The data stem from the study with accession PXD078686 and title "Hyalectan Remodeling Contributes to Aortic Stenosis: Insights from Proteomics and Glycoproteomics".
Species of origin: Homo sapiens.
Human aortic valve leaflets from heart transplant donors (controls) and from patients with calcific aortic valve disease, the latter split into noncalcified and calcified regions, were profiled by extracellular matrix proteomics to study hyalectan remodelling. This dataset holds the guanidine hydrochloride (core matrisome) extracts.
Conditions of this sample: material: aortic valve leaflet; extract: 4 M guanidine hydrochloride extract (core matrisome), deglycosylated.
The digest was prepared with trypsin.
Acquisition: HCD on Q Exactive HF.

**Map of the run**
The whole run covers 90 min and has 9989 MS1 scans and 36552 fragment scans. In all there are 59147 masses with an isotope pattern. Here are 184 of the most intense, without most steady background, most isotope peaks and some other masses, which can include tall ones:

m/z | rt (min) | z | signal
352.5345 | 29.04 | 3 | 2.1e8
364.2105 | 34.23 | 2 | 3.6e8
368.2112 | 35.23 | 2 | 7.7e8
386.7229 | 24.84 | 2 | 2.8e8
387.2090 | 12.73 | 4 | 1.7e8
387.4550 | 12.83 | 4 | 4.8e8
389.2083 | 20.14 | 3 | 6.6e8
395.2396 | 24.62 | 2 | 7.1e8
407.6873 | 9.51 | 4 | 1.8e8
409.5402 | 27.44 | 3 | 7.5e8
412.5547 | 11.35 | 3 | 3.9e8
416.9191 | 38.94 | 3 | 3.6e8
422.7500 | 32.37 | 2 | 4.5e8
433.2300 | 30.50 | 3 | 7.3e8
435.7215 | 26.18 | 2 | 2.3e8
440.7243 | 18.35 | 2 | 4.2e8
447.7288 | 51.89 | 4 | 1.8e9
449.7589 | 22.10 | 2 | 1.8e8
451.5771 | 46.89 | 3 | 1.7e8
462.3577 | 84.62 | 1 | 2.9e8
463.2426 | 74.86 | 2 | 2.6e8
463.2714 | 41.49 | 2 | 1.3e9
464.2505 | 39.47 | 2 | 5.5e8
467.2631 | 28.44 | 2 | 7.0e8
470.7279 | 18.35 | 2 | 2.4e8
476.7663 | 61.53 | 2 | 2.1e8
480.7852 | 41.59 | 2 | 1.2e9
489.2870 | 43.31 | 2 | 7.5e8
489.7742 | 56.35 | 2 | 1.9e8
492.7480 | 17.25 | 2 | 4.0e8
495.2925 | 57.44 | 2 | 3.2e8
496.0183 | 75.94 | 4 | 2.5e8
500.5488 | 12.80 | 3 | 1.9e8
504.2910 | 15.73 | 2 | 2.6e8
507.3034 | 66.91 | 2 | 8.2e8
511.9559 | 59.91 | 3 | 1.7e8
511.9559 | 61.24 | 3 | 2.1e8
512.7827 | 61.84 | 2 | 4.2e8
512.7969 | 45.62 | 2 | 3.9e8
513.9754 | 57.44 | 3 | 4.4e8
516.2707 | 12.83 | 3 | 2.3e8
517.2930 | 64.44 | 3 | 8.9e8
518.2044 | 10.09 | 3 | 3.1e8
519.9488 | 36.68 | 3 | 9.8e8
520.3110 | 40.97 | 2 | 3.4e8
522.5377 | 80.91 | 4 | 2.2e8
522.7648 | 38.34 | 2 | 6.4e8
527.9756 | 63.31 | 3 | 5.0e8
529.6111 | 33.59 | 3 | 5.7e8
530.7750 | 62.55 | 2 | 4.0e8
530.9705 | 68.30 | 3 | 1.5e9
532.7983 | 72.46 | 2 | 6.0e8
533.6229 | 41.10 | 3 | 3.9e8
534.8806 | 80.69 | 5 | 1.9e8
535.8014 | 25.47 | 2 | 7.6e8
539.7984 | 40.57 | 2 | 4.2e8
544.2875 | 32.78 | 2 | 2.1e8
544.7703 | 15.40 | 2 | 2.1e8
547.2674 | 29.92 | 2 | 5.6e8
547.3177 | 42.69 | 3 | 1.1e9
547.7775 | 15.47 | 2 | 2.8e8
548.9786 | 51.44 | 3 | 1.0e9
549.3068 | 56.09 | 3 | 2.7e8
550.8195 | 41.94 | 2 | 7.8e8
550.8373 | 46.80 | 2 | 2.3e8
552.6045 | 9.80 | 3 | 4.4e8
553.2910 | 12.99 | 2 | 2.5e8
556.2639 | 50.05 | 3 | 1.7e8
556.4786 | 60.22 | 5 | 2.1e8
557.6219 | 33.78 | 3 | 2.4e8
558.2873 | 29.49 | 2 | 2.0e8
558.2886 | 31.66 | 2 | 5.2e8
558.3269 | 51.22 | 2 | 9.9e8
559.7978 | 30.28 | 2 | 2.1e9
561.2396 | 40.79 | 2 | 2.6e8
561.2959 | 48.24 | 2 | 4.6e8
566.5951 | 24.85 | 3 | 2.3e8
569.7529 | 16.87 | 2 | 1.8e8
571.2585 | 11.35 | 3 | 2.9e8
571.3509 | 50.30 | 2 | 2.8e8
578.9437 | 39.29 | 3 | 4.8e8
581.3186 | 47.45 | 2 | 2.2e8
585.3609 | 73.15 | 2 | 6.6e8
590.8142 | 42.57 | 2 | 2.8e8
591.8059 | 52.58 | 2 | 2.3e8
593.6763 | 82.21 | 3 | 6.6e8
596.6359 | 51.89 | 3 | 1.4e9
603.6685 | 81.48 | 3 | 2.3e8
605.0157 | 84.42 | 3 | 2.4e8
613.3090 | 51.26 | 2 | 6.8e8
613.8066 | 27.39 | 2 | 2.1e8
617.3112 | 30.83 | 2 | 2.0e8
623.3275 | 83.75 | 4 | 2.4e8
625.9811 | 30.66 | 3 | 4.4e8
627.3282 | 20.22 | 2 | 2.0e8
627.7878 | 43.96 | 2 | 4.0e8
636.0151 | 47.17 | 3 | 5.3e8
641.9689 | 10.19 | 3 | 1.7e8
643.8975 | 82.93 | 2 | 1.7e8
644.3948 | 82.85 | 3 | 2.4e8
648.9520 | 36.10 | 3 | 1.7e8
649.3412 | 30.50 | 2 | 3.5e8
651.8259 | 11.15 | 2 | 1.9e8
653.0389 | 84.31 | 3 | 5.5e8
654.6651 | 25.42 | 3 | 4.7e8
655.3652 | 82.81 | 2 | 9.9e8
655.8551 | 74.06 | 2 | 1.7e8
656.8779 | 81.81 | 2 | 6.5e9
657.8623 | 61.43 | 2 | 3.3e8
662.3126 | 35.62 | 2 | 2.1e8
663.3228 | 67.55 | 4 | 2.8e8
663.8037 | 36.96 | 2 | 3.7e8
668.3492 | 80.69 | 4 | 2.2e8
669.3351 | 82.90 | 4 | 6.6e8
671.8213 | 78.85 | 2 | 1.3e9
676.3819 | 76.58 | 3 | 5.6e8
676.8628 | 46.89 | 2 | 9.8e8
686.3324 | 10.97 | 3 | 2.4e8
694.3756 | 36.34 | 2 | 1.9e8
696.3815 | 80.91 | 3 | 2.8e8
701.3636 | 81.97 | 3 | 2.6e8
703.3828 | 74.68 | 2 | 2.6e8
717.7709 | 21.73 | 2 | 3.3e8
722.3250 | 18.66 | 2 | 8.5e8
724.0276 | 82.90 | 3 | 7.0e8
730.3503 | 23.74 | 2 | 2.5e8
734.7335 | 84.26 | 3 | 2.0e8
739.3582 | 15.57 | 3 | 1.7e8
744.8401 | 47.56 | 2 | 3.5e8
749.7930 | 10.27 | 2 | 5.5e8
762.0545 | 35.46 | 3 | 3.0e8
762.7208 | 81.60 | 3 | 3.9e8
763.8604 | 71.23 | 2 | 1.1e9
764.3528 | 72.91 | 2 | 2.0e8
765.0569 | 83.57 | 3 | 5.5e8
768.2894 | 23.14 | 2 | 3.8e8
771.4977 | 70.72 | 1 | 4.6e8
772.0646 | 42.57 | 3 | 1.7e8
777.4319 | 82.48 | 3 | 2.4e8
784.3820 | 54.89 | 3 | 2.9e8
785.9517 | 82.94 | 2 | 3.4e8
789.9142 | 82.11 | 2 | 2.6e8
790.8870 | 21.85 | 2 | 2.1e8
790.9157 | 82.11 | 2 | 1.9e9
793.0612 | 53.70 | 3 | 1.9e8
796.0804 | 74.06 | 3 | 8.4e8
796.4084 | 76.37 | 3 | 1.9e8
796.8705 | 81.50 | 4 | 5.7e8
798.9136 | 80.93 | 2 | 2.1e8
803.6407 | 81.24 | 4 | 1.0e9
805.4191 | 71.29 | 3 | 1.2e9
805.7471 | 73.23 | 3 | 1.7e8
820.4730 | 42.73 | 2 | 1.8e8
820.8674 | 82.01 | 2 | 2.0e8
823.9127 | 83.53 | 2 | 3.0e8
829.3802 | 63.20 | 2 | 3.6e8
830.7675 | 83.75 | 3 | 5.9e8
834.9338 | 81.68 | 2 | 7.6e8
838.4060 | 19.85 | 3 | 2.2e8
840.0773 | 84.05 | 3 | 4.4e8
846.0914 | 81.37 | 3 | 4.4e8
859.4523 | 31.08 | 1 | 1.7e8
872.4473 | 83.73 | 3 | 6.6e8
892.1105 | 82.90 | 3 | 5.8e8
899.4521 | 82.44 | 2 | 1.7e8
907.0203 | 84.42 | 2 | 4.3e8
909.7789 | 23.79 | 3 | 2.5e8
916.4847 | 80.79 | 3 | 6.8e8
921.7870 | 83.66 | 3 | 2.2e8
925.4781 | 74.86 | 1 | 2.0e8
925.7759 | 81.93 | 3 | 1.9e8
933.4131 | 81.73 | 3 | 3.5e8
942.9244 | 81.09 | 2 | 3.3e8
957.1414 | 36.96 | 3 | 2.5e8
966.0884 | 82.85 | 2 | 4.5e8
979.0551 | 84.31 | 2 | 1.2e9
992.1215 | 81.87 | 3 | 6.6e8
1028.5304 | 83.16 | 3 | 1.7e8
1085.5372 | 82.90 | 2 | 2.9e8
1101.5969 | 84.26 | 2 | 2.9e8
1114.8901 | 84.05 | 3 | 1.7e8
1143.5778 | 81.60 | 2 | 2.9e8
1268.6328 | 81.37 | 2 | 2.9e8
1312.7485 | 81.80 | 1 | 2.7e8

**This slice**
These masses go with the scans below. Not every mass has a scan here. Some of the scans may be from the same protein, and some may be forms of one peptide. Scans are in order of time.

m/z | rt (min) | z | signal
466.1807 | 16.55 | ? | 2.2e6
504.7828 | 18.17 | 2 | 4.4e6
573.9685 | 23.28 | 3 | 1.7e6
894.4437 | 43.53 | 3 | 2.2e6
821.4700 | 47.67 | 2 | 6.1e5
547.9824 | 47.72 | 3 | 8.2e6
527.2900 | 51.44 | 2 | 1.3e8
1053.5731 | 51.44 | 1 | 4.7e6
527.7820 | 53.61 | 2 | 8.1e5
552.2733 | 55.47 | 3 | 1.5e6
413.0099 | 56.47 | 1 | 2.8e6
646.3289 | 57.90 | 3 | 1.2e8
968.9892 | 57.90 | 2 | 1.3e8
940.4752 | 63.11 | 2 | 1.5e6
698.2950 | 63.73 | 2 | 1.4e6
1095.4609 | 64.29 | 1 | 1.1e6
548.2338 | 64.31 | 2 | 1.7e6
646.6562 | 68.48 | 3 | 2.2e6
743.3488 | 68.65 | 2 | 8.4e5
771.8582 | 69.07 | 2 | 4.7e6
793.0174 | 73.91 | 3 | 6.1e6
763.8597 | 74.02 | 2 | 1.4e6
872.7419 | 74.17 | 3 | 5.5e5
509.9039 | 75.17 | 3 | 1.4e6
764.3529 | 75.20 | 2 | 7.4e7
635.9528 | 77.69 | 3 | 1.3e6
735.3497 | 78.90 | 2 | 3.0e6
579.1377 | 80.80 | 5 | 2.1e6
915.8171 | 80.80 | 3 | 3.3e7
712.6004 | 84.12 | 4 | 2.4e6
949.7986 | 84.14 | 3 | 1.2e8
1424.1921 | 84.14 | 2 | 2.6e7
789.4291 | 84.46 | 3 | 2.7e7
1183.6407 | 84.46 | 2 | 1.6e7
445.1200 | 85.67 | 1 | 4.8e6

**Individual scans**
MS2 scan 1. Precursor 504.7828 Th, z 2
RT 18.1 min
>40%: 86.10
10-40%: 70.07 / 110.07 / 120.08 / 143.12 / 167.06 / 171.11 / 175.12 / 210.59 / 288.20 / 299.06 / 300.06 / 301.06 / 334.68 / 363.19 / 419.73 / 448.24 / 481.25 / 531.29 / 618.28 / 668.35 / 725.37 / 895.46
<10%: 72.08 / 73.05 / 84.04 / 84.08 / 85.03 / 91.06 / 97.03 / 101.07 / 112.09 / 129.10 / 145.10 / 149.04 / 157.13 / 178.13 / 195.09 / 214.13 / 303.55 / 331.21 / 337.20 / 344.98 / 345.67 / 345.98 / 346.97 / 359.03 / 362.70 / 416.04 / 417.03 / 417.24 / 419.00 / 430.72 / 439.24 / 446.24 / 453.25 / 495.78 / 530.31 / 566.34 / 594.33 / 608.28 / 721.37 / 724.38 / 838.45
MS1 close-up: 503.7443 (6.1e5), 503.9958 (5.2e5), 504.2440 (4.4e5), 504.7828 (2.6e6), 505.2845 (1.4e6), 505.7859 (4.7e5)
What each peak is: immonium L/I (86.10), immonium H (110.07), immonium R-NH3 (112.09), a2 (143.12), b2 (171.11), y1 (175.12), int GH (195.09), y2 (288.20), y5 2+ (334.68), y6 2+ (363.19), y3 (417.24), y7 2+ (419.73), y8 2+ (448.24), p-H2O 2+ (495.78), y4 (531.29), y5 (668.35), b7 (721.37), y6 (725.37), y7 (838.45)
Best candidate: LGLGHNQ[Deamidated]IR 0.90; alternatively LGLGHN[Deamidated]QIR 0.10
The fragments leave the site open.
Source protein: Biglycan (BGN, P21810)

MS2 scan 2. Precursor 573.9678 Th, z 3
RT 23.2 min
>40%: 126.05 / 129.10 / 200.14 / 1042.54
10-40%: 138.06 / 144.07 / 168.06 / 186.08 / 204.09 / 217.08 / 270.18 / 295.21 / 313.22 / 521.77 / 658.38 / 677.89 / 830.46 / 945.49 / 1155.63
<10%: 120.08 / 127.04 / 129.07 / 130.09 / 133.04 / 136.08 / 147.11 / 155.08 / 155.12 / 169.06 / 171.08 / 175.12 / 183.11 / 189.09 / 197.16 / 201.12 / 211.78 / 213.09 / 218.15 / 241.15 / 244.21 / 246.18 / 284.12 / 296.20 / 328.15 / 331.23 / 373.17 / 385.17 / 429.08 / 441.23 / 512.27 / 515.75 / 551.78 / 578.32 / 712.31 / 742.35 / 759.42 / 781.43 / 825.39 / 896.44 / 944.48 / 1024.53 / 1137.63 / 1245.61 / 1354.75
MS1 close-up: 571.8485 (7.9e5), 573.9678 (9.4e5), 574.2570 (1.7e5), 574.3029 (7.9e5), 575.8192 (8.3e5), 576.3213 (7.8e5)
What each peak is: y1-H2O (129.10), y1-NH3 (130.09), HexNAc fragment (138.06), HexNAc fragment (144.07), y1 (147.11), HexNAc-2H2O (168.06), b2-NH3 (183.11), HexNAc-H2O (186.08), b2 (200.14), y2-NH3 (201.12), HexNAc (204.09), int PD (213.09), y2 (218.15), int PDA (284.12), b3-H2O (295.21), b3-NH3 (296.20), b3 (313.22), int PTE (328.15), y3 (331.23), int PDAT (385.17), int PTEL (441.23), y10 2+ (521.77), y11 2+ (578.32), y6 (658.38), Y0 2+ (677.89), y7 (759.42), y8 (830.46), y9 (945.49), b10 (1024.53), y10 (1042.54), y11 (1155.63), Y0 (1354.75)
Best candidate: AKLPDATPTELAK + O-linked sugar of composition HexNAc1Hex1 (+365.132 Da) (site open) 0.90
Source protein: Vitamin D-binding protein (GC, P02774)

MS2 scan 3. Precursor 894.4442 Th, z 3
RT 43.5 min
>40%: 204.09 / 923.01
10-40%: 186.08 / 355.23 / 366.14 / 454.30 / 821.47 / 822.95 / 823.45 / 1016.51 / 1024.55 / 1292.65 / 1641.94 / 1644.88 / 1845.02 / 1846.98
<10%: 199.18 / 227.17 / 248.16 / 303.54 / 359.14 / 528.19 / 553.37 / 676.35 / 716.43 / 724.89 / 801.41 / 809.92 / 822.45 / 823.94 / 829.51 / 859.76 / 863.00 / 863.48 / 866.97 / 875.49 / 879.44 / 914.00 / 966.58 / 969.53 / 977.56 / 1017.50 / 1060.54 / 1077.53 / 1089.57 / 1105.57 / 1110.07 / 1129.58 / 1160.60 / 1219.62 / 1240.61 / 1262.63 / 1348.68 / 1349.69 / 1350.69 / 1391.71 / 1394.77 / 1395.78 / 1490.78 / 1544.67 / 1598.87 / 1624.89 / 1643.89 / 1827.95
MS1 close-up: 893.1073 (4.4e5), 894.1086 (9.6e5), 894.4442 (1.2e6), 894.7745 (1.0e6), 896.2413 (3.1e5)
What each peak is: HexNAc-H2O (186.08), a2 (199.18), HexNAc (204.09), b2 (227.17), y2 (248.16), b3 (355.23), HexHexNAc (366.14), b4 (454.30), Hex2HexNAc (528.19), b5 (553.37), b6 (716.43), Y0 2+ (821.47), b7 (829.51), Y1 2+ (923.01), b8 (966.58), Y2 2+ (1024.55), y9 (1089.57), Y3 2+ (1105.57), b12 (1394.77), Y0 (1641.94), Y1 (1845.02)
Best candidate: LLQVVYLHSNNITK plus an N-glycan near 1038 Da; its composition is open, taking the precursor as the M+1 isotope peak 0.90
Source protein: Biglycan (BGN, P21810)

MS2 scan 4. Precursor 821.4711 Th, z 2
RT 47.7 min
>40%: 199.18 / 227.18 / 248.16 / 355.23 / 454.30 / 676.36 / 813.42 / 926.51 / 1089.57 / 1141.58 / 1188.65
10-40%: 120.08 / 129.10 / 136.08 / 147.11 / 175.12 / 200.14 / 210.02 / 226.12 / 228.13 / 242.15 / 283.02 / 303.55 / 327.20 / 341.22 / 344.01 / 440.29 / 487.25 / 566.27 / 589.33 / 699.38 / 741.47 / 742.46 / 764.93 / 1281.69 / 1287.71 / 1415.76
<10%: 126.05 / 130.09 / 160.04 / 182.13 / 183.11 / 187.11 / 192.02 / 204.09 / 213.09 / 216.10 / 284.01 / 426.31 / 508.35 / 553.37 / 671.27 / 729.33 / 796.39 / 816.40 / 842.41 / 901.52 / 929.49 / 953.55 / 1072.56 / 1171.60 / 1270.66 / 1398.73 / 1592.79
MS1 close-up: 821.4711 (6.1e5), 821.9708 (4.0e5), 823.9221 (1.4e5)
What each peak is: y1-H2O (129.10), y1-NH3 (130.09), immonium Y (136.08), y1 (147.11), a2 (199.18), int QV-CO (200.14), b2 (227.18), int QV (228.13), int LQ (242.15), y2 (248.16), int QVV (327.20), int LQV (341.22), b3 (355.23), a4 (426.31), int LQVV (440.29), b4 (454.30), b5 (553.37), y5 (589.33), y6 (676.36), y12-H2O 2+ (699.38), y13 2+ (764.93), y7-NH3 (796.39), y7 (813.42), y8 (926.51), y9-NH3 (1072.56), y9 (1089.57), y10-NH3 (1171.60), y10 (1188.65), y11-NH3 (1270.66), b11 (1281.69), y11 (1287.71), y12-NH3 (1398.73), y12 (1415.76)
Best candidate: LLQVVYLHSNNITK 0.99
Source protein: Biglycan (BGN, P21810)

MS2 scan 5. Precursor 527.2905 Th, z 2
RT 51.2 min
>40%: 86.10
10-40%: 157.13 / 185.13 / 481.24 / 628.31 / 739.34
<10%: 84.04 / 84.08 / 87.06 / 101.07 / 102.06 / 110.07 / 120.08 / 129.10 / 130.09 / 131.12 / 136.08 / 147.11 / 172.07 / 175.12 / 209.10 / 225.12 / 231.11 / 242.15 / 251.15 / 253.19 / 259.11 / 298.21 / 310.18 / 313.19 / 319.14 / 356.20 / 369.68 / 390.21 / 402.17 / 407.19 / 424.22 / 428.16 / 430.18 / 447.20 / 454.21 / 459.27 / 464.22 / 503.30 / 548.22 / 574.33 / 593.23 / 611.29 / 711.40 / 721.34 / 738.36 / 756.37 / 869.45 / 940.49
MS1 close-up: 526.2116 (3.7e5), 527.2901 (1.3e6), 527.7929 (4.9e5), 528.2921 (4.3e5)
What each peak is: immonium Q-NH3 (84.04), immonium K-NH3 (84.08), immonium L/I (86.10), immonium N (87.06), immonium Q (101.07), immonium F (120.08), y1-H2O (129.10), y1-NH3 (130.09), immonium Y (136.08), y1 (147.11), a2 (157.13), int GN (172.07), b2 (185.13), int IQ (242.15), b3 (298.21), y2 (310.18), int AIQ (313.19), int FGN (319.14), y3-NH3 (407.19), y3 (424.22), int QFGN (447.20), y4-NH3 (464.22), y4 (481.24), y5-NH3 (611.29), y5 (628.31), y6-NH3 (739.34), y6 (756.37), y7 (869.45), y8 (940.49)
Best candidate: LAIQFGNYK 0.99
Source protein: Biglycan (BGN, P21810)

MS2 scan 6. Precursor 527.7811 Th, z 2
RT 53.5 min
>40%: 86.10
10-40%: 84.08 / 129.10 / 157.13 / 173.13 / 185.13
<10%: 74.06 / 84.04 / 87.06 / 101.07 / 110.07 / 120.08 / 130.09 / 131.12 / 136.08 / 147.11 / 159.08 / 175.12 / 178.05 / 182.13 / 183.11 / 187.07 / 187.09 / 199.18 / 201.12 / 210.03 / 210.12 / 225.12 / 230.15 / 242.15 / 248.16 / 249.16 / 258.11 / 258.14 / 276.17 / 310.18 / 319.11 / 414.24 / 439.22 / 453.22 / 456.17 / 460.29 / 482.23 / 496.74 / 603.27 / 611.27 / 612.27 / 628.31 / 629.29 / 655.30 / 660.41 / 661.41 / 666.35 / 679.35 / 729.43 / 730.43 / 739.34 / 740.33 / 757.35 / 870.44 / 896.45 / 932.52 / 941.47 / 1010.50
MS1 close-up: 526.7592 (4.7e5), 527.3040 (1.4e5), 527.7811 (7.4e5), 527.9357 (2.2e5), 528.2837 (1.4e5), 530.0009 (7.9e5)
Against scan 5, this peptide measures about 0.98 Da heavier. Recurring here: scan 5's b2, y1 and y2. Shifted by that mass: scan 5's y4 to 482.23, y5 to 629.29, y6 to 757.35, y7 to 870.44, y8 to 941.47.
What each peak is: immonium Q-NH3 (84.04), immonium K-NH3 (84.08), immonium L/I (86.10), immonium Q (101.07), immonium F (120.08), y1-H2O (129.10), y1-NH3 (130.09), immonium Y (136.08), y1 (147.11), a2 (157.13), b2 (185.13), int IQ (242.15), y2 (310.18), y4 (482.23), y5 (629.29), y6-NH3 (740.33), y6 (757.35), y7 (870.44), y8 (941.47)
Best candidate: LAIQFGN[Deamidated]YK 0.98
Source protein: Biglycan (BGN, P21810)

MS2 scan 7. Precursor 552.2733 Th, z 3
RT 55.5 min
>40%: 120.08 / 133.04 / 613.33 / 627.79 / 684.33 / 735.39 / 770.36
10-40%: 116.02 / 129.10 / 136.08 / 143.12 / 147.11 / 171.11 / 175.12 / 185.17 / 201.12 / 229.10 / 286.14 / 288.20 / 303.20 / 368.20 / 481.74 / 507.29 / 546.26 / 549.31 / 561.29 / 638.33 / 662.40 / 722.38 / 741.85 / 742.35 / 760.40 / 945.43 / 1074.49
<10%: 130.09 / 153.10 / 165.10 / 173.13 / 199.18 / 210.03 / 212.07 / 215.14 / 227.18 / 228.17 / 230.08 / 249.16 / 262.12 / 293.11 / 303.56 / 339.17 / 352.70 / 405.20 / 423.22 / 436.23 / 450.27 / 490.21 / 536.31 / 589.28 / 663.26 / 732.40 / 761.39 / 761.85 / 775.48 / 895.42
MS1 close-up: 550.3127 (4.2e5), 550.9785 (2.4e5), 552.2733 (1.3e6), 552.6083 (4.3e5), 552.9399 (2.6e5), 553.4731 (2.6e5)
What each peak is: immonium F (120.08), y1-H2O (129.10), y1-NH3 (130.09), immonium C(cam) (133.04), y1 (147.11), b2 (228.17), int GFG (262.12), y3 (303.20), y7 2+ (368.20), y4 (450.27), int PMGFG (490.21), y5 (507.29), int PMGFGV (589.28), b6 (613.33), y6 (638.33), a7 (732.40), y7 (735.39), b7 (760.40), y8 (895.42)
Best candidate: KVGVNDFC[Carbamidomethyl]PMGFGVK 0.99
Source protein: Biglycan (BGN, P21810)

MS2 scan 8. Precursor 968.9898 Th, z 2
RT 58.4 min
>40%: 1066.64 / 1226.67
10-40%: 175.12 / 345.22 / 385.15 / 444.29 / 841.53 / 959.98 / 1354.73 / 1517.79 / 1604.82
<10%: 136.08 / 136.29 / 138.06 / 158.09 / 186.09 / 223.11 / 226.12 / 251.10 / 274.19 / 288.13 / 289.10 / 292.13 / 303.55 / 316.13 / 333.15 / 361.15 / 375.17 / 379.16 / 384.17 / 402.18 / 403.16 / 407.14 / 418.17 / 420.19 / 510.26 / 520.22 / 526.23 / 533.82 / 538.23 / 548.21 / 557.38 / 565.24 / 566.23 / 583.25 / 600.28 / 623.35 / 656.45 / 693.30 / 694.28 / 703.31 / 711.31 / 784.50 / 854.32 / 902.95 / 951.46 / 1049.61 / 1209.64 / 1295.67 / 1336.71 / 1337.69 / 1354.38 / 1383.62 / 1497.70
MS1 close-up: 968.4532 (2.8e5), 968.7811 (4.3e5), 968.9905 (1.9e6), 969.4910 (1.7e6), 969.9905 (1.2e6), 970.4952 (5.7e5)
What each peak is: immonium Y (136.08), a2 (158.09), y1 (175.12), b2 (186.09), int SY-CO (223.11), int PQ (226.12), int SY (251.10), y2 (274.19), int QC[Carbamidomethyl] (289.10), int YQ (292.13), b3-NH3 (316.13), b3 (333.15), y3 (345.22), int SYQ-H2O (361.15), int SYQ (379.16), b4-H2O (402.18), b4-NH3 (403.16), b4 (420.19), y4 (444.29), int PQGQV (510.26), int FSYQ (526.23), y10 2+ (533.82), y5 (557.38), b5-H2O (565.24), b5-NH3 (566.23), b5 (583.25), int PQGQVI (623.35), y6 (656.45), b6-H2O (693.30), b6-NH3 (694.28), b6 (711.31), y7 (784.50), y8 (841.53), b7-NH3 (854.32), p-H2O 2+ (959.98), y10-NH3 (1049.61), y10 (1066.64), y11-NH3 (1209.64), y11 (1226.67), y12 (1354.73), y13 (1517.79), y14 (1604.82)
Best candidate: QGFSYQC[Carbamidomethyl]PQGQVIVAVR 0.99
Source protein: Dermatopontin (DPT, Q07507)

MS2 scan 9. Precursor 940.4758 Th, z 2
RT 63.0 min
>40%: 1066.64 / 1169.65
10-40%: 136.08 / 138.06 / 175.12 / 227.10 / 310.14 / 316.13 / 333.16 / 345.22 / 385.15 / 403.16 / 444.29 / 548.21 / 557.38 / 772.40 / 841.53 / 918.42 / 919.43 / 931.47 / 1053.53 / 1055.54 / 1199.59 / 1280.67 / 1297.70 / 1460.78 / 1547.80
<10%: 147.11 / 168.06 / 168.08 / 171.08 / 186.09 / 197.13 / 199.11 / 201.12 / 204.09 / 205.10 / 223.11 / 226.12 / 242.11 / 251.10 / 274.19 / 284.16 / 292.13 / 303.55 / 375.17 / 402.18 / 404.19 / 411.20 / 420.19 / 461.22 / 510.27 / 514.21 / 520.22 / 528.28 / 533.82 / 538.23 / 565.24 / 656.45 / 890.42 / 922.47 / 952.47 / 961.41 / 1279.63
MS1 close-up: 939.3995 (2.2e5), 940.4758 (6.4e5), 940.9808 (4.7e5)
Relative to scan 8, the neutral mass is about 57.03 Da lighter. Shared peaks include that scan's y2, y3, y4, y5, y6, y8, y10 and y10 2+. Shifted by that mass: scan 8's y11 to 1169.65, y12 to 1297.70, y13 to 1460.78, y14 to 1547.80.
What each peak is: immonium Y (136.08), b2-H2O (168.08), y1 (175.12), b2 (186.09), int GF (205.10), int SY-CO (223.11), int PQ (226.12), int SY (251.10), y2 (274.19), int YQ (292.13), b3-NH3 (316.13), b3 (333.16), y3 (345.22), b4-H2O (402.18), b4-NH3 (403.16), int PQGQ (411.20), b4 (420.19), y4 (444.29), int PQGQV (510.27), y10 2+ (533.82), y5 (557.38), b5-H2O (565.24), y6 (656.45), y8 (841.53), p-H2O 2+ (931.47), y10 (1066.64), y11 (1169.65), y12-NH3 (1280.67), y12 (1297.70), y13 (1460.78), y14 (1547.80)
Best candidate: QGFSYQCPQGQVIVAVR 0.99
Source protein: Dermatopontin (DPT, Q07507)

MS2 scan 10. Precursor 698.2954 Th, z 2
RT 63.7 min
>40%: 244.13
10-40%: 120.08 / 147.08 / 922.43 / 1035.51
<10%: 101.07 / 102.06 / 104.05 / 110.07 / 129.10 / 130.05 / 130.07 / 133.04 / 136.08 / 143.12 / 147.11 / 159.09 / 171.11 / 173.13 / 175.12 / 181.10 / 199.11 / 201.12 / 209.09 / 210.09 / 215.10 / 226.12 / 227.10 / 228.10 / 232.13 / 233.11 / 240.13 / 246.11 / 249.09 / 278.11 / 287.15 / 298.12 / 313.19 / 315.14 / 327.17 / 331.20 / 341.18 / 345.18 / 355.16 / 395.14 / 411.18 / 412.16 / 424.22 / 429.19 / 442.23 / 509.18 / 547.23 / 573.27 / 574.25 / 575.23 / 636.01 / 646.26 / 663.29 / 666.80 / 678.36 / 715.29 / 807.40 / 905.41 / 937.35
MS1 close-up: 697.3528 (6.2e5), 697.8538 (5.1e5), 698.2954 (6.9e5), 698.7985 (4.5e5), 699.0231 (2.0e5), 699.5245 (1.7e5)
What each peak is: a1 (101.07), immonium M (104.05), y1-NH3 (130.05), immonium C(cam) (133.04), immonium Y (136.08), y1 (147.08), immonium W (159.09), int PT-CO (171.11), int PT-H2O (181.10), int PT (199.11), y2-H2O (226.12), y2-NH3 (227.10), y2 (244.13), int NY (278.11), a2 (287.15), b2-NH3 (298.12), b2 (315.14), y3-H2O (327.17), y3 (345.18), int YAC[Carbamidomethyl] (395.14), b3-H2O (411.18), b3-NH3 (412.16), y4-H2O (424.22), b3 (429.19), y4 (442.23), int NYAC[Carbamidomethyl] (509.18), y5 (573.27), b4-NH3 (575.23), b5-NH3 (646.26), b5 (663.29), y6-H2O (715.29)
Best candidate: QWNYAC[Carbamidomethyl]MPTPQ 0.99
Source protein: Dermatopontin (DPT, Q07507)

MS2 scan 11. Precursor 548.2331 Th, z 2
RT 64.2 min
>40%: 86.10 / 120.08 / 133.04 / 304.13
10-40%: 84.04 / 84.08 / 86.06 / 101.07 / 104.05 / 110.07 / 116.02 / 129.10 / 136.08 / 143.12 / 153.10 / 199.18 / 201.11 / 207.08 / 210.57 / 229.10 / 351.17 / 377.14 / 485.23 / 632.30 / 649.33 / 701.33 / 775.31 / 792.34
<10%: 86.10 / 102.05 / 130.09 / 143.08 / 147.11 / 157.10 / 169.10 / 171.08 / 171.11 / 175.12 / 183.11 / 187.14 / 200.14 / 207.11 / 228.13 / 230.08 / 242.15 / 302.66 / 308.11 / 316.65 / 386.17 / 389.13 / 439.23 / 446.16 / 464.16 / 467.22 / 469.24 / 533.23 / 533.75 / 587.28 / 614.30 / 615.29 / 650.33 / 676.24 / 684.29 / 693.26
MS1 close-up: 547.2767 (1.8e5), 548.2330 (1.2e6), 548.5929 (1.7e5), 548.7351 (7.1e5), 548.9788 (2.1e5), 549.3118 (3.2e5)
What each peak is: immonium M (104.05), immonium F (120.08), a2 (129.10), immonium C(cam) (133.04), b2 (157.10), y2 (207.08), y3 (304.13), int NDF (377.14), int GVND (386.17), int C[Carbamidomethyl]PM (389.13), y4 (464.16), b5-H2O (467.22), b5 (485.23), b6-H2O (614.30), b6 (632.30), b7-NH3 (775.31), b7 (792.34)
Best candidate: VGVNDFC[Carbamidomethyl]PMG 0.99
Source protein: Biglycan (BGN, P21810)

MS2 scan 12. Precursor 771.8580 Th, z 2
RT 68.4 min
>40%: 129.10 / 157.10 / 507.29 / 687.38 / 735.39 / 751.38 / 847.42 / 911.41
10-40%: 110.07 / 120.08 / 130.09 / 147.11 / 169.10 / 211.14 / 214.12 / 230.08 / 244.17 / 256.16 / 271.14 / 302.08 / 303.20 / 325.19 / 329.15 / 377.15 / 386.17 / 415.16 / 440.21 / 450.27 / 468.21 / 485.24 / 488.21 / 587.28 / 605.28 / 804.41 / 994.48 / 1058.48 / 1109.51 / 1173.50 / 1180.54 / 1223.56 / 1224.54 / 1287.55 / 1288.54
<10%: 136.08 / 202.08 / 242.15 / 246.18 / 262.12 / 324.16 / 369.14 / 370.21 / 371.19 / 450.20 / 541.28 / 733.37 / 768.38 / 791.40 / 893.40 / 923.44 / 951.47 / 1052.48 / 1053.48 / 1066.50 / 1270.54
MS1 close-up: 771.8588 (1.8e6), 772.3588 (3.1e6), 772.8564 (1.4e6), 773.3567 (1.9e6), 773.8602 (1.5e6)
Against scan 7, this peptide measures about 112.10 Da lighter. Shared peaks include that scan's y1, y3, y4 and y5.
What each peak is: immonium F (120.08), a2 (129.10), y1-NH3 (130.09), y1 (147.11), b2 (157.10), int ND-CO (202.08), int VN (214.12), int ND (230.08), y2 (246.18), b3 (256.16), int GFG (262.12), int GVN (271.14), y3 (303.20), int VND (329.15), b4 (370.21), int NDF (377.15), int GVND (386.17), y4 (450.27), b5-NH3 (468.21), b5 (485.24), y5 (507.29), int PM[Oxidation]GFGV (605.28), y7-CH4SO (687.38), y7 (751.38), y8-CH4SO (847.42), y8 (911.41), y9-CH4SO (994.48), y9 (1058.48), y10-CH4SO (1109.51), y10 (1173.50), y11-CH4SO (1223.56), y11 (1287.55)
Best candidate: VGVNDFC[Carbamidomethyl]PM[Oxidation]GFGVK 0.99
Source protein: Biglycan (BGN, P21810)

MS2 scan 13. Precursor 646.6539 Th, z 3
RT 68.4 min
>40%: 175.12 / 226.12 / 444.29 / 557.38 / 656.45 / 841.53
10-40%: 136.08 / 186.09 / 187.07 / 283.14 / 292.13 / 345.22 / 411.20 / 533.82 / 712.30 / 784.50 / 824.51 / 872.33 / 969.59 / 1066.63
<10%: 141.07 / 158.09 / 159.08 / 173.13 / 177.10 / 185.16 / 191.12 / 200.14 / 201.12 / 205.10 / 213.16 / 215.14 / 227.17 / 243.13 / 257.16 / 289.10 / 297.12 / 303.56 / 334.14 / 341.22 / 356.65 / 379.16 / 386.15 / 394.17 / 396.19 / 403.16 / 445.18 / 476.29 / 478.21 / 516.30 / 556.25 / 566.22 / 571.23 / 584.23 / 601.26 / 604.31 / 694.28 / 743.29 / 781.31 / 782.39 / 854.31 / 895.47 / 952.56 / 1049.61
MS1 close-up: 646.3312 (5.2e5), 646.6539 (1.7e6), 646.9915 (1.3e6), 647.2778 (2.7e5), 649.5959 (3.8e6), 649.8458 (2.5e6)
Against scan 8, this peptide measures about 0.97 Da heavier. Recurring here: scan 8's y3, y4, y5, y6, y7, y8, y10 and y10 2+. Moved by the same mass: scan 8's b5 to 584.23, b6 to 712.30.
What each peak is: immonium Y (136.08), y1-NH3 (158.09), a2 (159.08), y1 (175.12), int GF-CO (177.10), int VI-CO (185.16), int QG (186.09), b2 (187.07), int GF (205.10), int VI (213.16), int PQ (226.12), y2-NH3 (257.16), int PQG (283.14), int QC[Carbamidomethyl] (289.10), int YQ (292.13), b3 (334.14), int QVI (341.22), y3 (345.22), int SYQ (379.16), int QC[Carbamidomethyl]P (386.15), b4-H2O (403.16), int PQGQ (411.20), y4 (444.29), y10 2+ (533.82), y5 (557.38), b5-H2O (566.22), b5 (584.23), y6 (656.45), b6-H2O (694.28), b6 (712.30), y7 (784.50), y8-NH3 (824.51), y8 (841.53), b7-H2O (854.31), b7 (872.33), y9-NH3 (952.56), y9 (969.59), y10-NH3 (1049.61), y10 (1066.63)
Best candidate: Q[Deamidated]GFSYQC[Carbamidomethyl]PQGQVIVAVR 0.95
Source protein: Dermatopontin (DPT, Q07507)

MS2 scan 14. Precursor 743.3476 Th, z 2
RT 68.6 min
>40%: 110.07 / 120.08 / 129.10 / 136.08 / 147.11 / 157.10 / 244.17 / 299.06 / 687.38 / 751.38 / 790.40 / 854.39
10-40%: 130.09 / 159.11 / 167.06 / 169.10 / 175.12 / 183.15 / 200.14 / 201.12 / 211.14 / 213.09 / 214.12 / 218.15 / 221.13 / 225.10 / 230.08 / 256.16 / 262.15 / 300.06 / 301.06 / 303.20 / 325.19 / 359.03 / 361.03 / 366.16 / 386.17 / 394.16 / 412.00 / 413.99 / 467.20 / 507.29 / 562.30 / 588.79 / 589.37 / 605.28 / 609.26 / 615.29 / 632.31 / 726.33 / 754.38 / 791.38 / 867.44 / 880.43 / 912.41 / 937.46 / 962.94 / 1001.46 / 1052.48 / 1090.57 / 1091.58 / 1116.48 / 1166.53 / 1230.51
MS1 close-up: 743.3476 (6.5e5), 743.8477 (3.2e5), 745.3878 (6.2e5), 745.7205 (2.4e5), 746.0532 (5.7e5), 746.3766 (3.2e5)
Against scan 12, the neutral mass is about 57.02 Da lighter. Recurring here: scan 12's b2, b3, y1, y3, y5 and y7. Moved by the same mass: scan 12's y8 to 854.39, y9 to 1001.46, y10 to 1116.48, y11 to 1230.51.
What each peak is: immonium F (120.08), a2 (129.10), y1-NH3 (130.09), y1 (147.11), b2 (157.10), b3 (256.16), y3 (303.20), int GVND (386.17), y5 (507.29), int PM[Oxidation]GFGV (605.28), b6-NH3 (615.29), b6 (632.31), y7-CH4SO (687.38), y7 (751.38), y8 (854.39), y9-CH4SO (937.46), y9 (1001.46), y10-CH4SO (1052.48), y10 (1116.48), y11-CH4SO (1166.53), y11 (1230.51)
Best candidate: VGVNDFCPM[Oxidation]GFGVK 0.65; alternatively VGVNDFCP[Oxidation]MGFGVK 0.35
The fragments leave the site open.
Source protein: Biglycan (BGN, P21810)

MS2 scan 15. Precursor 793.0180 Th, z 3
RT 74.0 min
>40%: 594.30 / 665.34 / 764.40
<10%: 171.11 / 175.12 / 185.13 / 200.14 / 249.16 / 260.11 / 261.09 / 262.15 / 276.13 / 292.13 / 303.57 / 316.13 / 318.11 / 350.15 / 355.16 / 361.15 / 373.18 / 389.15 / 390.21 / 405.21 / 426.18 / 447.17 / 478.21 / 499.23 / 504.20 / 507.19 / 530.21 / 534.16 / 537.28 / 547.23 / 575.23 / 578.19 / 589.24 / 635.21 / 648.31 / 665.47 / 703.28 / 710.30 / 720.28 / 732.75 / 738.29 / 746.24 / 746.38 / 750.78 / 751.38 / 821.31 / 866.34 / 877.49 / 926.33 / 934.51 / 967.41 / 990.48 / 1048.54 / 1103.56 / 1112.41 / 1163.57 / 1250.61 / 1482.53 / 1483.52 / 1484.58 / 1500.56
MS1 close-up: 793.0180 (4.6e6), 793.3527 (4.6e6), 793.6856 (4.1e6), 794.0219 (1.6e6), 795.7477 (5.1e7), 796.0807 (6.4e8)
What each peak is: int GL (171.11), y1 (175.12), b3 (260.11), int ME (261.09), y2 (262.15), int FQ (276.13), int YQ (292.13), int EW (316.13), int GME (318.11), int WY (350.15), a4 (361.15), y3-NH3 (373.18), b4 (389.15), y3 (390.21), int MEW (447.17), int WYQ (478.21), y4 (537.28), a5 (547.23), b5 (575.23), y5 (594.30), y6-NH3 (648.31), y6 (665.34), b6-H2O (720.28), b6 (738.29), y7 (764.40), b7 (866.34), y8 (877.49), y9 (934.51), b8 (967.41), y10 (1048.54), y11 (1163.57), y12 (1250.61), b13-H2O (1482.53), b13-NH3 (1483.52), b13 (1500.56)
Best candidate: AGMEWYQTC[Carbamidomethyl]SN[Deamidated]NGLVAGFQSR 0.75; alternatively AGMEWYQTC[Carbamidomethyl]SNN[Deamidated]GLVAGFQSR 0.25
The fragments leave the site open.
Source protein: Dermatopontin (DPT, Q07507)

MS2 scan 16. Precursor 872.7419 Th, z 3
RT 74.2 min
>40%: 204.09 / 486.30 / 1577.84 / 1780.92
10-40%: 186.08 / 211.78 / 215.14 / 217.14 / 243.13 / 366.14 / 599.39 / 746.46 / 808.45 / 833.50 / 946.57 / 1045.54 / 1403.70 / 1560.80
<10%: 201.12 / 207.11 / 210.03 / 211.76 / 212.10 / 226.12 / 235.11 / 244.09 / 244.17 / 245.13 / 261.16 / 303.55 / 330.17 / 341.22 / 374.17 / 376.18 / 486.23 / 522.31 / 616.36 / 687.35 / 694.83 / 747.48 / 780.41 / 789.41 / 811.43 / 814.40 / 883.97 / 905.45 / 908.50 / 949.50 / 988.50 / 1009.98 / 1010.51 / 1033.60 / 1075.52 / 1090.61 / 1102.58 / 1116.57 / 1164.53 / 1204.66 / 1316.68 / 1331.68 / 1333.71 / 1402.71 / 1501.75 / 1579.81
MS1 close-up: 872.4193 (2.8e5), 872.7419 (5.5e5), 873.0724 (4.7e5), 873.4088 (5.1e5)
What each peak is: HexNAc-H2O (186.08), int SL (201.12), HexNAc (204.09), int TL (215.14), a2 (217.14), int IE (243.13), int EN (244.09), b2 (245.13), HexHexNAc (366.14), b3 (374.17), y4 (486.30), y5 (599.39), y6 (746.46), Y0 2+ (789.41), y7 (833.50), y8 (946.57), y9 (1033.60), b10-NH3 (1075.52), y10 (1090.61), y11 (1204.66), y12-NH3 (1316.68), y12 (1333.71), b13 (1403.70), Y0 (1577.84), Y1 (1780.92)
Best candidate: MIENGSLSFLPTLR with an N-glycan of about 1038 Da, composition not settled 0.90
Source protein: Biglycan (BGN, P21810)

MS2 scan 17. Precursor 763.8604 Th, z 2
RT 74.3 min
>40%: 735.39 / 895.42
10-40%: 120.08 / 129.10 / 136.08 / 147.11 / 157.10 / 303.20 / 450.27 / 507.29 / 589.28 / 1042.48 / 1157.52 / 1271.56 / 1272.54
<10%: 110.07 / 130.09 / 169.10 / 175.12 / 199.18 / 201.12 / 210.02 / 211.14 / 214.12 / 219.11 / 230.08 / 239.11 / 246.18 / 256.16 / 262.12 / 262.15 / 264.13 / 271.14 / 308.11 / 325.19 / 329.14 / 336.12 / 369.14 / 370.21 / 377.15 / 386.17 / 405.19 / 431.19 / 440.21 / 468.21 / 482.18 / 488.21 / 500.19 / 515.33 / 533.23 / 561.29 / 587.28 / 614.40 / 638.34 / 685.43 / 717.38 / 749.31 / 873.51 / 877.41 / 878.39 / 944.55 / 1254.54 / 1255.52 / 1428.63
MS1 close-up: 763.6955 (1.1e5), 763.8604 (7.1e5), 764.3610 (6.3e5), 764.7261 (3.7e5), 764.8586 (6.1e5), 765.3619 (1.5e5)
Relative to scan 12, the neutral mass is about 16.00 Da lighter. Recurring here: scan 12's b2, b3, b4, y1, y2, y3, y4 and y5. Moved by the same mass: scan 12's y7 to 735.39, y8 to 895.42, y9 to 1042.48, y10 to 1157.52, y11 to 1271.56.
What each peak is: immonium F (120.08), a2 (129.10), y1-NH3 (130.09), y1 (147.11), b2 (157.10), int VN (214.12), int ND (230.08), y2 (246.18), b3 (256.16), int GFG (262.12), int GVN (271.14), y3 (303.20), int FC[Carbamidomethyl] (308.11), int VND (329.14), b4 (370.21), int NDF (377.15), int GVND (386.17), y4 (450.27), b5-NH3 (468.21), y5 (507.29), int PMGFGV (589.28), y6 (638.34), y7 (735.39), y8-NH3 (878.39), y8 (895.42), y9 (1042.48), y10 (1157.52), y11-NH3 (1254.54), y11 (1271.56)
Best candidate: VGVNDFC[Carbamidomethyl]PMGFGVK 0.99
Source protein: Biglycan (BGN, P21810)

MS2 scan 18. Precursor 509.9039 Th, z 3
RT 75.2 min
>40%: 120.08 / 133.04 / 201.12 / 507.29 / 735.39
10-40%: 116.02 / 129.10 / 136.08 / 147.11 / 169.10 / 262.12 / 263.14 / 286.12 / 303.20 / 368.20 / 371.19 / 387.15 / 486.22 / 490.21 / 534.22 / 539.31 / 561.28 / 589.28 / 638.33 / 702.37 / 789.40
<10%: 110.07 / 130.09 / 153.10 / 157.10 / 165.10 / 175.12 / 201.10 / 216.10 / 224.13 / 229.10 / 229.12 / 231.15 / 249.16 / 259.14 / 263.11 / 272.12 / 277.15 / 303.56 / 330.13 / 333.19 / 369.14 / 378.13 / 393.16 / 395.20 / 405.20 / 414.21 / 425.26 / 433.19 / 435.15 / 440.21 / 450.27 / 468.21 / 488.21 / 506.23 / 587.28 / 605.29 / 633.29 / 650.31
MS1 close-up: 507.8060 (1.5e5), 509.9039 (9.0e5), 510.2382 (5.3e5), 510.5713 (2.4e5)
Compared with scan 17, this peptide measures about 0.98 Da heavier. The peaks in common include that scan's b2, y1, y3, y4, y5, y6 and y7. Moved by the same mass: scan 17's b4 to 371.19.
What each peak is: immonium F (120.08), a2 (129.10), y1-NH3 (130.09), immonium C(cam) (133.04), y1 (147.11), b2 (157.10), int PM-CO (201.10), int PM (229.10), int GFG (262.12), int GVN[Deamidated] (272.12), int PMG (286.12), y3 (303.20), int VN[Deamidated]D (330.13), y7 2+ (368.20), b4 (371.19), int N[Deamidated]DF (378.13), int GVN[Deamidated]D (387.15), int MGFG (393.16), int PMGF (433.19), y4 (450.27), b5-H2O (468.21), b5 (486.22), int PMGFG (490.21), y5 (507.29), int PMGFGV (589.28), a6 (605.29), b6 (633.29), y6 (638.33), y7 (735.39)
Best candidate: VGVN[Deamidated]DFC[Carbamidomethyl]PMGFGVK 0.98
Source protein: Biglycan (BGN, P21810)

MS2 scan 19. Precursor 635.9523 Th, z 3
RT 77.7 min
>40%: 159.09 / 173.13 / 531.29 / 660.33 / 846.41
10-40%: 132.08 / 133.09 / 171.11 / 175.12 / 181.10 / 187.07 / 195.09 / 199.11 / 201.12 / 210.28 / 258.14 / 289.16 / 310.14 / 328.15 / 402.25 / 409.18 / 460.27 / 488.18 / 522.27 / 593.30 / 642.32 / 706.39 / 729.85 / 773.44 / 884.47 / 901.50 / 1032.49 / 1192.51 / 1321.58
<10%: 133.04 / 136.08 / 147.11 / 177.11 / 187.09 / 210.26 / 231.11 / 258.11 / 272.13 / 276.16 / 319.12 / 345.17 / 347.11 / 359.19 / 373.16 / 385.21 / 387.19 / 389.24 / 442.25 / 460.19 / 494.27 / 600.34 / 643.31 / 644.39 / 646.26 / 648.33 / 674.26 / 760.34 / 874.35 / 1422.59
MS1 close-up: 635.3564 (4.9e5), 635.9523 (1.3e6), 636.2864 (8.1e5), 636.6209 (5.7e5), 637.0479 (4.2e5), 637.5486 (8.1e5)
What each peak is: immonium C(cam) (133.04), immonium W (159.09), int LG (171.11), a2 (173.13), y1 (175.12), int PT-H2O (181.10), int GE (187.07), int PT (199.11), b2 (201.12), b3 (258.14), y2-NH3 (272.13), y2 (289.16), int EPT-H2O (310.14), int EPT (328.15), a4 (359.19), b4 (387.19), y3 (402.25), int PTEC[Carbamidomethyl] (488.18), y4 (531.29), y5-H2O (642.32), y5-NH3 (643.31), y5 (660.33), int PTEC[Carbamidomethyl]W (674.26), y11 2+ (760.34), y6 (846.41), b8 (874.35), y7 (1032.49), y8 (1192.51), y10 (1422.59)
Best candidate: SLGEPTEC[Carbamidomethyl]WWEEINR 0.99
Source protein: Dermatopontin (DPT, Q07507)

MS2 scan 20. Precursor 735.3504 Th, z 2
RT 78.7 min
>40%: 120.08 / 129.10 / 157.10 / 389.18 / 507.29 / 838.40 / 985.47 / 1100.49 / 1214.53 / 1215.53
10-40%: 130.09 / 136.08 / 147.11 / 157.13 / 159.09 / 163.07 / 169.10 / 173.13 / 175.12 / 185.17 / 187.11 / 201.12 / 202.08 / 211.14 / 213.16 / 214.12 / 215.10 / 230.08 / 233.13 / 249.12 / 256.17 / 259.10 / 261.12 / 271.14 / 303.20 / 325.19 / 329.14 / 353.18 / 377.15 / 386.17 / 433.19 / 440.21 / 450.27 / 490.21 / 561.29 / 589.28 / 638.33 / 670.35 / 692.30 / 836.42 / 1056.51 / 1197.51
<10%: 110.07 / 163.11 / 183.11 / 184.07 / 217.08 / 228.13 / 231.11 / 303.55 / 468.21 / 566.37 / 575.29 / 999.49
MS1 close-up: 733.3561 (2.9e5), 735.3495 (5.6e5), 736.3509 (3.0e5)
Against scan 17, this peptide measures about 57.02 Da lighter. The peaks in common include that scan's b2, b3, y1, y3, y4, y5 and y6. Moved by the same mass: that scan's y8 to 838.40, y9 to 985.47, y10 to 1100.49, y11 to 1214.53.
What each peak is: immonium F (120.08), a2 (129.10), y1-NH3 (130.09), y1 (147.11), b2 (157.10), int ND-CO (202.08), int VN (214.12), int ND (230.08), b3 (256.17), int GVN (271.14), y3 (303.20), int VND (329.14), b4-NH3 (353.18), int NDF (377.15), int GVND (386.17), int PMGF (433.19), y4 (450.27), b5-NH3 (468.21), int PMGFG (490.21), y5 (507.29), int PMGFGV (589.28), y6 (638.33), y8 (838.40), y9 (985.47), y10 (1100.49), y11-NH3 (1197.51), y11 (1214.53), y11 isotope (1215.53)
Best candidate: VGVNDFCPMGFGVK 0.99
Source protein: Biglycan (BGN, P21810)

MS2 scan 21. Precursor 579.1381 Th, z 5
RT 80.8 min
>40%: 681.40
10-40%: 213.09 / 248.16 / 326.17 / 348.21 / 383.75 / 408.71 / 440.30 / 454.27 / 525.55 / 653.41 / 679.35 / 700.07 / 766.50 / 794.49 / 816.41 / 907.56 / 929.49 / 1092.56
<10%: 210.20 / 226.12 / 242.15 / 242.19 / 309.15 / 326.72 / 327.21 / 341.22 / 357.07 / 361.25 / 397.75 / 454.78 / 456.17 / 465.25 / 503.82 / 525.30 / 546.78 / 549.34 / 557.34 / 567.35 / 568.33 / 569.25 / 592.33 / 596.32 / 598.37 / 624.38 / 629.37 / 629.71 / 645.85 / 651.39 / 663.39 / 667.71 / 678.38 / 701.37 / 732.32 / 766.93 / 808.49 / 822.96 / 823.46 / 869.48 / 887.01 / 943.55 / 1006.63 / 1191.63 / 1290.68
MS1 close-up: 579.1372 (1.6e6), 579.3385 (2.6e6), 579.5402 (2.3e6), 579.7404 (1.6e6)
What each peak is: y2 (248.16), int LPD (326.17), y3 (361.25), b8 2+ (397.75), b4 (440.30), int PDLKL (567.35), b6 (624.38), a7 (653.41), b7-H2O (663.39), b7 (681.40), b8 (794.49)
Best candidate: LARVPSGLPDLKLLQVVYLHSNN[Deamidated]ITK via the M+2 peak 0.50; alternatively LARVPSGLPDLKLLQVVYLHSN[Deamidated]NITK via the M+2 peak 0.25; alternatively LARVPSGLPDLKLLQ[Deamidated]VVYLHSNNITK via the M+2 peak 0.10
Source protein: Biglycan (BGN, P21810)

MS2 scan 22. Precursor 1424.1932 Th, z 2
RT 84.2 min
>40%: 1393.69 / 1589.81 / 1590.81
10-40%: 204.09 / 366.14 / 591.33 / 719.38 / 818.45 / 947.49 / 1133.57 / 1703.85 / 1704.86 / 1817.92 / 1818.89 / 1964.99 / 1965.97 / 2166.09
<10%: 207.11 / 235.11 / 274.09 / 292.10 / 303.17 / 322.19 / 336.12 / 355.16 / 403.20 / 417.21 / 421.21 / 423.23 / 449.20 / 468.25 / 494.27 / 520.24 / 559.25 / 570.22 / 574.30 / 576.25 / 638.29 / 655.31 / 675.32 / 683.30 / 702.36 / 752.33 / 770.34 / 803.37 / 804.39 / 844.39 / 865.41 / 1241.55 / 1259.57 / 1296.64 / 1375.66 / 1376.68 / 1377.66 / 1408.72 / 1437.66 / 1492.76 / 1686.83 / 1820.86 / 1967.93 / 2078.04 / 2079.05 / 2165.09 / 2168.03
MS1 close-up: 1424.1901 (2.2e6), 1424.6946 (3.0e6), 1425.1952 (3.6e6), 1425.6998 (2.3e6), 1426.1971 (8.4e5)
What each peak is: a2 (207.11), b2 (235.11), y2 (322.19), int YN[Deamidated]G (336.12), int PATF (417.21), y3 (423.23), int YN[Deamidated]GI (449.20), y4 (494.27), b5 (570.22), y5-NH3 (574.30), int PYWE (576.25), y5 (591.33), a6 (655.31), int PYWEV (675.32), b6 (683.30), y6-NH3 (702.36), y6 (719.38), b7-H2O (752.33), b7 (770.34), int PYWEVQ (803.37), y7 (818.45), b8-H2O (865.41), y8 (947.49), y9 (1133.57), b11-NH3 (1241.55), y10 (1296.64), y11 (1393.69), b13-NH3 (1437.66), y12 (1492.76), y13 (1589.81), y13 isotope (1590.81), y14-NH3 (1686.83), y14 (1703.85), y14 isotope (1704.86), y15 (1817.92), y16 (1964.99), y17 (2078.04), y17 isotope (2079.05), y18 (2165.09), y18 isotope (2166.09)
Best candidate: AYYN[Deamidated]GISLFNNPVPYWEVQPATFR 0.95
Source protein: Biglycan (BGN, P21810)

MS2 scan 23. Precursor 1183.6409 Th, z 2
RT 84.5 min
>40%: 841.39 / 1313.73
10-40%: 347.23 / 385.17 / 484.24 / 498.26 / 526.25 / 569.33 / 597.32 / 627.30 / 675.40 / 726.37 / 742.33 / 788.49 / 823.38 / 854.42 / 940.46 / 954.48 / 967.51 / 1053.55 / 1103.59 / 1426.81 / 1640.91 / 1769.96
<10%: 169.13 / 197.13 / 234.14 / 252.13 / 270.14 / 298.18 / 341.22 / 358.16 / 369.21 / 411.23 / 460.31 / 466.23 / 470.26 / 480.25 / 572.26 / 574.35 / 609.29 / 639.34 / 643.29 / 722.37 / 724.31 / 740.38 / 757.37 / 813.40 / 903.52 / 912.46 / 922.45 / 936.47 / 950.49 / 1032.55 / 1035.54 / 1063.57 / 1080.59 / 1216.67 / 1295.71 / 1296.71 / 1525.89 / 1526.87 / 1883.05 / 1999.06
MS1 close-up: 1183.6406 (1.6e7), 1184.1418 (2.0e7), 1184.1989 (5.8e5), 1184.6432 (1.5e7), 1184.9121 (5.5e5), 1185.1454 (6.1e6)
What each peak is: a2 (169.13), b2 (197.13), y2 (234.14), int PTA-H2O (252.13), int PTA (270.14), b3 (298.18), a4 (341.22), y3 (347.23), int DLE (358.16), b4 (369.21), int PTAD (385.17), int PLAE (411.23), y4 (460.31), b5-H2O (466.23), b5 (484.24), int PTADL (498.26), int PLAED (526.25), a6 (569.33), y5 (574.35), b6 (597.32), int PTADLE (627.30), int PLAEDI (639.34), y6 (675.40), b7 (726.37), y7 (788.49), a8 (813.40), b8-H2O (823.38), b8 (841.39), y8 (903.52), a9 (912.46), b9-H2O (922.45), b9 (940.46), y9 (1032.55), b10-H2O (1035.54), b10 (1053.55), y10 (1103.59), y11 (1216.67), y12-H2O (1295.71), y12-NH3 (1296.71), y12 (1313.73), y13 (1426.81), y14 (1525.89), y15 (1640.91), y16 (1769.96), y17 (1883.05)
Best candidate: VPTADLEDVLPLAEDITNILSK 0.99
Source protein: Vitamin D-binding protein (GC, P02774)

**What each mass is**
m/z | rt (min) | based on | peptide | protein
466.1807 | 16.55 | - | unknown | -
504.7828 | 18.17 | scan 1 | LGLGHNQ[Deamidated]IR (site uncertain) | BGN
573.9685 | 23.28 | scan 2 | AKLPDATPTELAK and O-linked sugar of composition HexNAc1Hex1 (+365.132 Da), position not fixed by the fragments | GC
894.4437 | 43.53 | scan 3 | LLQVVYLHSNNITK with an N-glycan of about 1038 Da, composition not settled, taking the precursor as the M+1 isotope peak | BGN
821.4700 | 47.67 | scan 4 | LLQVVYLHSNNITK | BGN
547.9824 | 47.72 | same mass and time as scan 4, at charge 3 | LLQVVYLHSNNITK | BGN
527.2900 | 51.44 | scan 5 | LAIQFGNYK | BGN
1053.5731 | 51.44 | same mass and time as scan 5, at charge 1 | LAIQFGNYK | BGN
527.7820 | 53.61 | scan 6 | LAIQFGN[Deamidated]YK | BGN
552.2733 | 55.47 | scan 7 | KVGVNDFC[Carbamidomethyl]PMGFGVK | BGN
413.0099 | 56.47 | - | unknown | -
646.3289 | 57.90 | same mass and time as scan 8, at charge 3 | QGFSYQC[Carbamidomethyl]PQGQVIVAVR | DPT
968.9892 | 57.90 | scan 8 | QGFSYQC[Carbamidomethyl]PQGQVIVAVR | DPT
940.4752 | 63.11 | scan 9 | QGFSYQCPQGQVIVAVR | DPT
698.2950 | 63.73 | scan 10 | QWNYAC[Carbamidomethyl]MPTPQ | DPT
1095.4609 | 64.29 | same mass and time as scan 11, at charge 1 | VGVNDFC[Carbamidomethyl]PMG | BGN
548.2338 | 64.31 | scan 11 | VGVNDFC[Carbamidomethyl]PMG | BGN
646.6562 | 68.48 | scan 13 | Q[Deamidated]GFSYQC[Carbamidomethyl]PQGQVIVAVR | DPT
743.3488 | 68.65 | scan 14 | VGVNDFCPM[Oxidation]GFGVK (site uncertain) | BGN
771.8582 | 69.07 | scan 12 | VGVNDFC[Carbamidomethyl]PM[Oxidation]GFGVK | BGN
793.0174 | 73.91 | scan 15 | AGMEWYQTC[Carbamidomethyl]SN[Deamidated]NGLVAGFQSR (site uncertain) | DPT
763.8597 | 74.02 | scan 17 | VGVNDFC[Carbamidomethyl]PMGFGVK | BGN
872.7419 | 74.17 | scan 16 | MIENGSLSFLPTLR carrying about 1038 Da of N-glycan of unsettled composition | BGN
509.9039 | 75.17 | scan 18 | VGVN[Deamidated]DFC[Carbamidomethyl]PMGFGVK | BGN
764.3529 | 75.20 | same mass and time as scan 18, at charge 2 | VGVN[Deamidated]DFC[Carbamidomethyl]PMGFGVK | BGN
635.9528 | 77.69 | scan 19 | SLGEPTEC[Carbamidomethyl]WWEEINR | DPT
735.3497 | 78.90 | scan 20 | VGVNDFCPMGFGVK | BGN
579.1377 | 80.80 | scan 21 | LARVPSGLPDLKLLQVVYLHSNN[Deamidated]ITK via the M+2 peak (uncertain) | BGN
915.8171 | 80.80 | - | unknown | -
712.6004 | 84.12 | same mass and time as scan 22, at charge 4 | AYYN[Deamidated]GISLFNNPVPYWEVQPATFR | BGN
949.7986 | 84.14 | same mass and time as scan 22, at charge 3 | AYYN[Deamidated]GISLFNNPVPYWEVQPATFR | BGN
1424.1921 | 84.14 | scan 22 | AYYN[Deamidated]GISLFNNPVPYWEVQPATFR | BGN
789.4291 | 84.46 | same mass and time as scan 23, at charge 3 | VPTADLEDVLPLAEDITNILSK | GC
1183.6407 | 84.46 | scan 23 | VPTADLEDVLPLAEDITNILSK | GC
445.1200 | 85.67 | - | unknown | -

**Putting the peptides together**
- Scans 1, 3, 4, 5, 6, 7, 11, 12, 14, 16, 17, 18, 20, 21 and 22: 9 peptides of Biglycan (BGN, P21810). These scans cover residues 258-280, 289-328, 330-353 and 359-367 of its 368 residues.
- Scans 2 and 23: 2 peptides of Vitamin D-binding protein (GC, P02774). These scans cover residues 243-264 and 428-440 of its 474 residues.
- Scans 8, 9, 10, 13, 15 and 19: 4 peptides of Dermatopontin (DPT, Q07507). These scans cover residues 44-60 and 72-118 of its 201 residues.